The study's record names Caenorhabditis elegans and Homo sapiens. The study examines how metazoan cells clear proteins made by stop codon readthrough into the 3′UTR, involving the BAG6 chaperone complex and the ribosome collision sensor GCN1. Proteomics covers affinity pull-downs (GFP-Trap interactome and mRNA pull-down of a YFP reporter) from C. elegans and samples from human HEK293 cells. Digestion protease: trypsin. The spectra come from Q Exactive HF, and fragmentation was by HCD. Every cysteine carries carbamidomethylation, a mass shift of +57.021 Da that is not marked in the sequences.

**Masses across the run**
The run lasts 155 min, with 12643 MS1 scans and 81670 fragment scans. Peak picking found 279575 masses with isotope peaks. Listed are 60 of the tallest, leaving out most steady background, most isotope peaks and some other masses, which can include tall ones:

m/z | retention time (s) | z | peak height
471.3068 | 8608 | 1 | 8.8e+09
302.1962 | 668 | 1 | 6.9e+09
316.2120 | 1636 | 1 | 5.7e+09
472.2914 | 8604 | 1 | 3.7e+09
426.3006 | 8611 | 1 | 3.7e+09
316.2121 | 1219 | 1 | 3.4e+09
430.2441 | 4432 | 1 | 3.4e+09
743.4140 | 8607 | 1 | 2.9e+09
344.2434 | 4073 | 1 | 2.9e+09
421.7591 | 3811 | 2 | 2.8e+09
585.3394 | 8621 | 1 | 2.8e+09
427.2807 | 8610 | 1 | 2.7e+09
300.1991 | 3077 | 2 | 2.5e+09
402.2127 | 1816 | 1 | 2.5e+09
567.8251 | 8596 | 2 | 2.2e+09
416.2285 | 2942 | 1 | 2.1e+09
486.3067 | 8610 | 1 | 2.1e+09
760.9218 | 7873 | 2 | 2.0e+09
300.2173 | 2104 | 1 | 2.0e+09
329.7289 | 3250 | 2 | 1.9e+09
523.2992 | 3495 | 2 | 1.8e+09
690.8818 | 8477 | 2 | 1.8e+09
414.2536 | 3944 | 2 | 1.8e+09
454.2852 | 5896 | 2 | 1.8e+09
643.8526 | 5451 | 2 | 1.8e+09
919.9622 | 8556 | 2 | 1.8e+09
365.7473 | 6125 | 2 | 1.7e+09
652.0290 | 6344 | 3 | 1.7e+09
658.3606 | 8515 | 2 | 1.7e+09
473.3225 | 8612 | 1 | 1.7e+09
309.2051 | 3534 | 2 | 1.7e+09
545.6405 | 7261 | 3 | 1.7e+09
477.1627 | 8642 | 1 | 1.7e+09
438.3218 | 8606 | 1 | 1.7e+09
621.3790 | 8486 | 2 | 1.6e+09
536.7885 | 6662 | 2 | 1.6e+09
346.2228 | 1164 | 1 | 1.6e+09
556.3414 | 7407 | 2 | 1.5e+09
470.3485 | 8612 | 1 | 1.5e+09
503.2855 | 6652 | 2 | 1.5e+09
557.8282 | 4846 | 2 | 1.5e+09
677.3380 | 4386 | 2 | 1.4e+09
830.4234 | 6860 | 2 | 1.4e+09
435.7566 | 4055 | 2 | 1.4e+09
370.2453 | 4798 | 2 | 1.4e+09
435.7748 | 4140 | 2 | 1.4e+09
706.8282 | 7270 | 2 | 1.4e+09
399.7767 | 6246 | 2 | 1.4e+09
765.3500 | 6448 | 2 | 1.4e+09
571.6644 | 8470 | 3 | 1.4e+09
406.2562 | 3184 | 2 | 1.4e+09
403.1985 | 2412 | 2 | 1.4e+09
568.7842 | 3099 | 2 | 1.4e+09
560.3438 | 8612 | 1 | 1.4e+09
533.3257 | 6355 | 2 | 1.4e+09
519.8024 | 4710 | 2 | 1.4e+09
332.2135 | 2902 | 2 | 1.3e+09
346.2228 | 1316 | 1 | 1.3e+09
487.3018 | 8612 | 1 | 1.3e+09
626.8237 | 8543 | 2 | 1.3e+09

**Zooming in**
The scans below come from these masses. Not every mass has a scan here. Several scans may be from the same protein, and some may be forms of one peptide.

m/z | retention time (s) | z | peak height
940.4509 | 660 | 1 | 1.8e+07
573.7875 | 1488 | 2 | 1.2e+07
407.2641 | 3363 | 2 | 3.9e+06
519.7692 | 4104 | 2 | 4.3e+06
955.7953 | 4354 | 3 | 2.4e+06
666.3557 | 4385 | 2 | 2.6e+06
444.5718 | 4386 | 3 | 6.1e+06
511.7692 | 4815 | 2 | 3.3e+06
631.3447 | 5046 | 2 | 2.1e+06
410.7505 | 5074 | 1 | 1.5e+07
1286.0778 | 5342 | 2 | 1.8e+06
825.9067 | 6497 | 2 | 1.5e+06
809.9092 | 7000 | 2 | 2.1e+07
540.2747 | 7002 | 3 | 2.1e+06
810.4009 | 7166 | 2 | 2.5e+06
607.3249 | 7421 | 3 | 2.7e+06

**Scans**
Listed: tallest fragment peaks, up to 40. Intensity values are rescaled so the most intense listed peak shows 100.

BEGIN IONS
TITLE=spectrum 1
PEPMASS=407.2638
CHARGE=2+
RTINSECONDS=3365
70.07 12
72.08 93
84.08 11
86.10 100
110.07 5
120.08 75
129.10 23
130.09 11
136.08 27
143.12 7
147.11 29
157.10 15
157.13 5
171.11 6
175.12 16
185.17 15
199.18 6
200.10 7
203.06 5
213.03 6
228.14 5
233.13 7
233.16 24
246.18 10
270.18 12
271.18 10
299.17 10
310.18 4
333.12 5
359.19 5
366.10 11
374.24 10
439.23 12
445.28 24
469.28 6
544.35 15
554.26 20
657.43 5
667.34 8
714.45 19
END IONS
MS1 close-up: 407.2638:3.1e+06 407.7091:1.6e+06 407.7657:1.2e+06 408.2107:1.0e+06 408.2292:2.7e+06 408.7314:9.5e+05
Peak identities:
147.11,y1 +K
246.18,y2 +V
374.24,y4 +GA
445.28,y5 +A
544.35,y6 +V
657.43,y7 +L
714.45,y8 +G
157.10,b2 +VG
270.18,b3 +L
130.09,y1-NH3
129.10,a2
143.12,int. GL-CO
171.11,int. GL
200.10,int. AGA
228.14,int. VAG
299.17,int. VAGA
72.08,V immonium
84.08,K-NH3 immonium
86.10,L/I immonium
First choice: VGLVAGAVK
Match confidence: high

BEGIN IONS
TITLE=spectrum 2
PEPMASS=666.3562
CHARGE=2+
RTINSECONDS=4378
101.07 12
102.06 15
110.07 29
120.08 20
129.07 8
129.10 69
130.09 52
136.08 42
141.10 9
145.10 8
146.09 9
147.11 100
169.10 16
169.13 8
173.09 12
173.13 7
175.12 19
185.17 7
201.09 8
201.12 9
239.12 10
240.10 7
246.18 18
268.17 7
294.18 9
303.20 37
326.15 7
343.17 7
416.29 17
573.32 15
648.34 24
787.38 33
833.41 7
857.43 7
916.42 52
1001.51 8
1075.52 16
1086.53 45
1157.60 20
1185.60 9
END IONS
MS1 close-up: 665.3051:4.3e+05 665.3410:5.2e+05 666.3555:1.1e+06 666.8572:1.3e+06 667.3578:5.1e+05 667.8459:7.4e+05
Peak identities:
147.11,y1 +K
246.18,y2 +V
303.20,y3 +G
416.29,y4 +I
573.32,y10++
343.17,b3 +ADR
787.38,b7
916.42,b8 +E
1086.53,b10 +IG
1185.60,b11 +V
129.10,y1-H2O
130.09,y1-NH3
326.15,b3-NH3
1157.60,a11
102.06,E immonium
First choice: ADRVVMDEIGVK
Match confidence: high

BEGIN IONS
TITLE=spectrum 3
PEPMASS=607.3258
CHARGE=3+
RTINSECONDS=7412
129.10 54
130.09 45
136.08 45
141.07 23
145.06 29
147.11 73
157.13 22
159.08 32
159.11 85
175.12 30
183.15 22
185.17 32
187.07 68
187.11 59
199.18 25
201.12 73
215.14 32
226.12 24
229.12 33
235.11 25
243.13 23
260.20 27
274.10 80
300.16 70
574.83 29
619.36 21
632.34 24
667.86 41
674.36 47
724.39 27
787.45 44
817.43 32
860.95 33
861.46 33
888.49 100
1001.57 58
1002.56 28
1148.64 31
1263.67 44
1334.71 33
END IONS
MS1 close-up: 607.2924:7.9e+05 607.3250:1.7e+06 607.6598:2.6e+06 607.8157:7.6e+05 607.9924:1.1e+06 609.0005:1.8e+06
Peak identities:
147.11,y1 +K
674.36,y5
787.45,y6 +I
888.49,y7 +T
1001.57,y8 +L
1148.64,y9 +F
574.83,y9++
1263.67,y10 +D
632.34,y10++
1334.71,y11 +A
667.86,y11++
817.43,y14++ +GEL
860.95,y15++ +S
187.11,b2 +VS
129.10,y1-H2O
130.09,y1-NH3
226.12,b3-H2O
159.11,a2
145.06,int. SG
159.08,int. GE-CO
187.07,int. GE
215.14,int. LT
243.13,int. EL
274.10,int. SGE
300.16,int. GEL
First choice: VSGELADFLTIQRQDK
Match confidence: high

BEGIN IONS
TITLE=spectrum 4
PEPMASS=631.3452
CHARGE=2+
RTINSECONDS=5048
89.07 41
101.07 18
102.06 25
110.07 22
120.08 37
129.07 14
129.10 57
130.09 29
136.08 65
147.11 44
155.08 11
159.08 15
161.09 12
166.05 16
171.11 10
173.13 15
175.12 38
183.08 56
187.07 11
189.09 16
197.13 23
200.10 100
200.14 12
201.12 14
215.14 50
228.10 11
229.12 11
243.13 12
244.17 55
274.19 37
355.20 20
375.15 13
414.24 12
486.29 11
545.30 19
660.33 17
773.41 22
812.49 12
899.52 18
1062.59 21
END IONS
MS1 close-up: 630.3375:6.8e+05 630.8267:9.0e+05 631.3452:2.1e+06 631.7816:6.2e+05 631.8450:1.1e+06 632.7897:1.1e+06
Peak identities:
147.11,y1 +K
244.17,y2 +P
486.29,y4 +LE
812.49,y8
899.52,y9 +S
1062.59,y10 +Y
200.10,b2 +AQ
129.10,y1-H2O
130.09,y1-NH3
355.20,y3-H2O
183.08,b2-NH3
171.11,int. GL
215.14,int. LE-CO
243.13,int. LE
101.07,Q immonium
102.06,E immonium
136.08,Y immonium
First choice: AQYSGGLVLEPK
Match confidence: high

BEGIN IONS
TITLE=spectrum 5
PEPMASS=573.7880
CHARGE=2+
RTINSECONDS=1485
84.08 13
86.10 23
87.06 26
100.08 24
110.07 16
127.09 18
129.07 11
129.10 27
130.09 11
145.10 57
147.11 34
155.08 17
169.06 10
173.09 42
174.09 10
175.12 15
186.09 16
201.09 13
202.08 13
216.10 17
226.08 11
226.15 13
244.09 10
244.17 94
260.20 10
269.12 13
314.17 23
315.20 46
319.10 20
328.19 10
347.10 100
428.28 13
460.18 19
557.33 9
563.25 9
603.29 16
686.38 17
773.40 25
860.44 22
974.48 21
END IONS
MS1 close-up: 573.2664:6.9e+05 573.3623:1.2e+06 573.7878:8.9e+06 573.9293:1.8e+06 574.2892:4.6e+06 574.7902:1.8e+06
Peak identities:
147.11,y1 +K
244.17,y2 +P
315.20,y3 +A
428.28,y4 +I
557.33,y5 +E
686.38,y6 +E
773.40,y7 +S
860.44,y8 +S
974.48,y9 +N
173.09,b2 +AT
129.10,y1-H2O
130.09,y1-NH3
226.15,y2-H2O
155.08,b2-H2O
269.12,b3-H2O
145.10,a2
174.09,int. NS-CO
202.08,int. NS
216.10,int. TN
314.17,int. EIA
84.08,K-NH3 immonium
86.10,L/I immonium
87.06,N immonium
First choice: ATNSSEEIAPK
Match confidence: high

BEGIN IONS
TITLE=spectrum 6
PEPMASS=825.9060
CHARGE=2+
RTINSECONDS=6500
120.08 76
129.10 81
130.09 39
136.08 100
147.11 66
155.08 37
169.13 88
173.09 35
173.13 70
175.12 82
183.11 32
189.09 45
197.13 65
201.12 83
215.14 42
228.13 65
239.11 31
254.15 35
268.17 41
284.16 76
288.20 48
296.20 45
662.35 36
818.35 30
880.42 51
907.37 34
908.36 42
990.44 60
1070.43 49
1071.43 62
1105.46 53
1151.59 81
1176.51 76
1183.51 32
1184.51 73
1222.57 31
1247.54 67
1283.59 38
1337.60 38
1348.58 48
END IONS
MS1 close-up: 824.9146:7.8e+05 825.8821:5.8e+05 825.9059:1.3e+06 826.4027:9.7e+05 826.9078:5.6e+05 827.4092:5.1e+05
Peak identities:
147.11,y1 +K
662.35,y6
880.42,y7 +W[Dioxidation]
1222.57,y10 +NDI
1337.60,y11 +D
201.12,b2 +LS
129.10,y1-H2O
130.09,y1-NH3
183.11,b2-H2O
296.20,b3-H2O
173.13,a2
First choice: LSIDNDIW[Dioxidation]STNNVK
Match confidence: low

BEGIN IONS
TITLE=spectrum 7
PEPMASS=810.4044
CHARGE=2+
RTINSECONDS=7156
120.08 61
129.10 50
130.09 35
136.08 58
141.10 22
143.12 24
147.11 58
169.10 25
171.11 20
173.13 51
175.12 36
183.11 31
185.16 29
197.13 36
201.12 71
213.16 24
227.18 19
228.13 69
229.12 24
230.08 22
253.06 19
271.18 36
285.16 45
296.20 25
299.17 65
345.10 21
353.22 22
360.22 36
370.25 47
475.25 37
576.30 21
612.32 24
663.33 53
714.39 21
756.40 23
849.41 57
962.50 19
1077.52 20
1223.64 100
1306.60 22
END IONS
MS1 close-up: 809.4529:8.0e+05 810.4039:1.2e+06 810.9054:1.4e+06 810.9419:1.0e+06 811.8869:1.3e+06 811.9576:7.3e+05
Peak identities:
147.11,y1 +K
360.22,y3 +NV
475.25,y4 +N[Deamidated]
576.30,y5 +T
663.33,y6 +S
849.41,y7 +W
962.50,y8 +I
1077.52,y9 +D
1306.60,y11 +DN
201.12,b2 +LS
129.10,y1-H2O
130.09,y1-NH3
183.11,b2-H2O
296.20,b3-H2O
173.13,a2
345.10,int. DND
First choice: LSIDNDIWSTN[Deamidated]NVK
Match confidence: fairly high

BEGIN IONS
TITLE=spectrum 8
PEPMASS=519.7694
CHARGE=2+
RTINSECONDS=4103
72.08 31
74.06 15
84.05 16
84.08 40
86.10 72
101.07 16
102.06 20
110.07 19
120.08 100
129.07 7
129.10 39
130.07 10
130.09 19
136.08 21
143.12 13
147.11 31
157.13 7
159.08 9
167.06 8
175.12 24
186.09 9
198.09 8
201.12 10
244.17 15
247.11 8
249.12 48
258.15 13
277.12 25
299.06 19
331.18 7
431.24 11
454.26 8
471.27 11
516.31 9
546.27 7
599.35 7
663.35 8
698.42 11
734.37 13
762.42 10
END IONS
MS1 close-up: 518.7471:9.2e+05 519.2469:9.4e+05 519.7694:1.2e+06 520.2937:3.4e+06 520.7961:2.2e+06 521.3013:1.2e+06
Peak identities:
147.11,y1 +K
516.31,y4 +LQQ
663.35,y5 +M[Oxidation]
762.42,y6 +V
277.12,b2 +FE
129.10,y1-H2O
130.09,y1-NH3
258.15,y2-NH3
599.35,y5-CH4SO
698.42,y6-CH4SO
249.12,a2
247.11,int. VM[Oxidation]
72.08,V immonium
84.05,E-H2O immonium
84.08,K-NH3 immonium
86.10,L/I immonium
101.07,Q immonium
102.06,E immonium
120.08,F immonium
First choice: FEVM[Oxidation]LQQK
Match confidence: high

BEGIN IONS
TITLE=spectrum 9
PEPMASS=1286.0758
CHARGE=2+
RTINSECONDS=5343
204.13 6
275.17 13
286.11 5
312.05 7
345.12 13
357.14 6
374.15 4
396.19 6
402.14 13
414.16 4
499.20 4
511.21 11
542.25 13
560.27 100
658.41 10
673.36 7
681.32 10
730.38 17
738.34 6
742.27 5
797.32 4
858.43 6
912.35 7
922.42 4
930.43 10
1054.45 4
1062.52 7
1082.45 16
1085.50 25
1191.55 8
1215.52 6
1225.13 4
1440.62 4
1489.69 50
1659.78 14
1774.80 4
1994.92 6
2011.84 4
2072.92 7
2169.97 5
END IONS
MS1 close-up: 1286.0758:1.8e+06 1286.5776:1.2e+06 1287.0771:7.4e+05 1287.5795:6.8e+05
Peak identities:
204.13,y2 +GK
275.17,y3 +A
560.27,y6 +P[Oxidation]GD
673.36,y7 +L
730.38,y8 +G
858.43,y9 +Q
1062.52,y11 +GF
1191.55,y12 +E
1489.69,y15 +P[Oxidation]GQ
1659.78,y17 +GL
1774.80,y18 +D
2072.92,y21 +P[Oxidation]GQ
2169.97,y22 +P
1085.50,y22++
345.12,b3 +CP[Oxidation]A
402.14,b4 +G
499.20,b5 +P
797.32,b8 +P[Oxidation]GQ
912.35,b9 +D
1082.45,b11 +GL
2011.84,b20
542.25,y6-H2O
374.15,a4
1054.45,a11
286.11,int. P[Oxidation]GD
357.14,int. P[Oxidation]GDA
396.19,int. PP[Oxidation]GQ
414.16,int. P[Oxidation]GQD
511.21,int. PP[Oxidation]GQD
First choice: CP[Oxidation]AGPP[Oxidation]GQDGLP[Oxidation]GQEGFQGLP[Oxidation]GDAGK
Match confidence: medium

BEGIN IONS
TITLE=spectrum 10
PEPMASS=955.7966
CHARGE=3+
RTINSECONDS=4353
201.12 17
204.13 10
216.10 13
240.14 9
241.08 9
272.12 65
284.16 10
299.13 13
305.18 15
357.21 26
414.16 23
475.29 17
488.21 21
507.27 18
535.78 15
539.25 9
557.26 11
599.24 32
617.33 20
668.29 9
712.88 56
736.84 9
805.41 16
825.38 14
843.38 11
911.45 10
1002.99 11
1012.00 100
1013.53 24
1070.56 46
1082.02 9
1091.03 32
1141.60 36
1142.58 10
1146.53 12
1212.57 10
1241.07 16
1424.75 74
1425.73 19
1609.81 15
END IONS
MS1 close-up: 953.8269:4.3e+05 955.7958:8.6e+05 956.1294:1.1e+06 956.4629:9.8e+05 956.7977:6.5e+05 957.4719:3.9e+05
Peak identities:
204.13,y2 +GK
305.18,y3 +T
475.29,y5 +GL
1013.53,y10
507.27,y10++
1070.56,y11 +G
535.78,y11++
1141.60,y12 +A
1424.75,y15 +P[Oxidation]GL
712.88,y15++
1609.81,y17 +GQ
805.41,y17++
1012.00,y21++
1091.03,y23++ +GT
1212.57,y25++ +DQ
1241.07,y26++ +G
272.12,b3 +VGD
557.26,b6 +IGD
843.38,b9 +QGT
201.12,y4-NH3++
1002.99,y21-H2O++
1082.02,y23-H2O++
1146.53,y24-NH3++
539.25,b6-H2O
668.29,b7-NH3
825.38,b9-H2O
284.16,int. P[Oxidation]GL
299.13,int. P[Oxidation]GQ
414.16,int. P[Oxidation]GQD
599.24,int. P[Oxidation]GQDGQ
First choice: VGDIGDQGTP[Oxidation]GQDGQP[Oxidation]GLAGPP[Oxidation]GRDGLTGK
Match confidence: very low

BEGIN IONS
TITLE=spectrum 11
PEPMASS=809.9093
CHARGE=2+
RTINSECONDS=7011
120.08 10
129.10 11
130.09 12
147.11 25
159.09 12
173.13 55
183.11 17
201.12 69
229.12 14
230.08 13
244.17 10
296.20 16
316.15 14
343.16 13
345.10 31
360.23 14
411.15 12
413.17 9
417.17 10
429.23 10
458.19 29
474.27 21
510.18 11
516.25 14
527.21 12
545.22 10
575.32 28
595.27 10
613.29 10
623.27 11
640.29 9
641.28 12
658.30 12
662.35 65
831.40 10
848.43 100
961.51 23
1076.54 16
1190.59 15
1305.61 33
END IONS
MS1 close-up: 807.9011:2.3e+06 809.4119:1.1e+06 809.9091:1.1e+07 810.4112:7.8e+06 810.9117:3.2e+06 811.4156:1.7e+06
Against scan 7, this peptide measures about 0.99 Da lighter. Shared peaks include that scan's b2, y1 and y3. Shifted by that mass: scan 7's y4 to 474.27, y5 to 575.32, y6 to 662.35, y7 to 848.43, y8 to 961.51.
Peak identities:
147.11,y1 +K
360.23,y3 +NV
474.27,y4 +N
575.32,y5 +T
662.35,y6 +S
848.43,y7 +W
961.51,y8 +I
1076.54,y9 +D
1190.59,y10 +N
1305.61,y11 +D
201.12,b2 +LS
429.23,b4 +ID
658.30,b6 +ND
129.10,y1-H2O
130.09,y1-NH3
831.40,y7-NH3
183.11,b2-H2O
296.20,b3-H2O
640.29,b6-H2O
641.28,b6-NH3
173.13,a2
229.12,int. ID
230.08,int. DN
316.15,int. SID
343.16,int. IDN
345.10,int. DND
417.17,int. STNN
458.19,int. IDND
159.09,W immonium
First choice: LSIDNDIWSTNNVK
Match confidence: high

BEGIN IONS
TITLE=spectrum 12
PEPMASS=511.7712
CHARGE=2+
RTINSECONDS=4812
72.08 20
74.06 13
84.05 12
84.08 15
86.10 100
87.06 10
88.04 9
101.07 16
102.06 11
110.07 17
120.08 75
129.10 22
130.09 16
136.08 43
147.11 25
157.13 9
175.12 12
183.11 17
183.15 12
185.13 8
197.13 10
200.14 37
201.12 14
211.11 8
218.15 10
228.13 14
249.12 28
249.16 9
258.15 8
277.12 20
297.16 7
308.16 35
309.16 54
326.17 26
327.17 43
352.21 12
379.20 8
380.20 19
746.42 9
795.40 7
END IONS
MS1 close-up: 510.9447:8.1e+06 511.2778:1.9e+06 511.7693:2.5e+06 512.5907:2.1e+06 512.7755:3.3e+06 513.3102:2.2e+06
Against scan 8, this peptide measures about 16.00 Da lighter. Shared peaks include scan 8's b2 and y1. Shifted by that mass: scan 8's y6 to 746.42.
Peak identities:
147.11,y1 +K
746.42,y6
277.12,b2 +FE
129.10,y1-H2O
130.09,y1-NH3
258.15,y2-NH3
249.12,a2
72.08,V immonium
84.05,E-H2O immonium
84.08,K-NH3 immonium
86.10,L/I immonium
101.07,Q immonium
102.06,E immonium
120.08,F immonium
First choice: FEVMLQQK
Match confidence: low
Also possible: FEVNCLIK, very low
Another sequence also explains some of the peaks.

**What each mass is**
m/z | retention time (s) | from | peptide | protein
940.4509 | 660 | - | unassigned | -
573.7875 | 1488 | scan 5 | ATNSSEEIAPK | Large ribosomal subunit protein mL64 (P90915)
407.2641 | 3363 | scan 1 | VGLVAGAVK | MICOS complex subunit MIC13 (Q9TZE0)
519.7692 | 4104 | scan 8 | FEVM[Oxidation]LQQK | Large ribosomal subunit protein mL64 (P90915)
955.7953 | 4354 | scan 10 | VGDIGDQGTP[Oxidation]GQDGQP[Oxidation]GLAGPP[Oxidation]GRDGLTGK (only a guess) | dpy-5, if the peptide is right
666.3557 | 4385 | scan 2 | ADRVVMDEIGVK | spcs-3
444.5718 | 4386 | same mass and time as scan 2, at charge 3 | ADRVVMDEIGVK | spcs-3
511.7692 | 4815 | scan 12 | FEVMLQQK (uncertain) | Large ribosomal subunit protein mL64 (P90915), if the peptide is right
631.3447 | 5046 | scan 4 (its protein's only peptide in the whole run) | AQYSGGLVLEPK | pola-1 (rests on one peptide)
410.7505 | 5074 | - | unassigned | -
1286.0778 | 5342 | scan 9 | CP[Oxidation]AGPP[Oxidation]GQDGLP[Oxidation]GQEGFQGLP[Oxidation]GDAGK (uncertain) | dpy-5, if the peptide is right
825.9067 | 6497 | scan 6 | LSIDNDIW[Dioxidation]STNNVK (only a guess) | MICOS complex subunit MIC13 (Q9TZE0), if the peptide is right
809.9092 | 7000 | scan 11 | LSIDNDIWSTNNVK | MICOS complex subunit MIC13 (Q9TZE0)
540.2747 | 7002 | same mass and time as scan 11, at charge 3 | LSIDNDIWSTNNVK | MICOS complex subunit MIC13 (Q9TZE0)
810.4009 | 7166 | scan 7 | LSIDNDIWSTN[Deamidated]NVK | MICOS complex subunit MIC13 (Q9TZE0)
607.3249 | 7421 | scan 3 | VSGELADFLTIQRQDK | Lipid scramblase CLPTM1L (Q95QB1)

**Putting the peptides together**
- Scans 1, 7 and 11: 2 peptides of MICOS complex subunit MIC13 (CELE_W04C9.2, Q9TZE0). These scans cover residues 14-36 of its 102 residues. Scan 6 may belong here too.
- Scans 5 and 8: 2 peptides of Large ribosomal subunit protein mL64 (CELE_K07A1.10, P90915). These scans cover residues 13-23 and 171-178 of its 205 residues. Scan 12 may belong here too.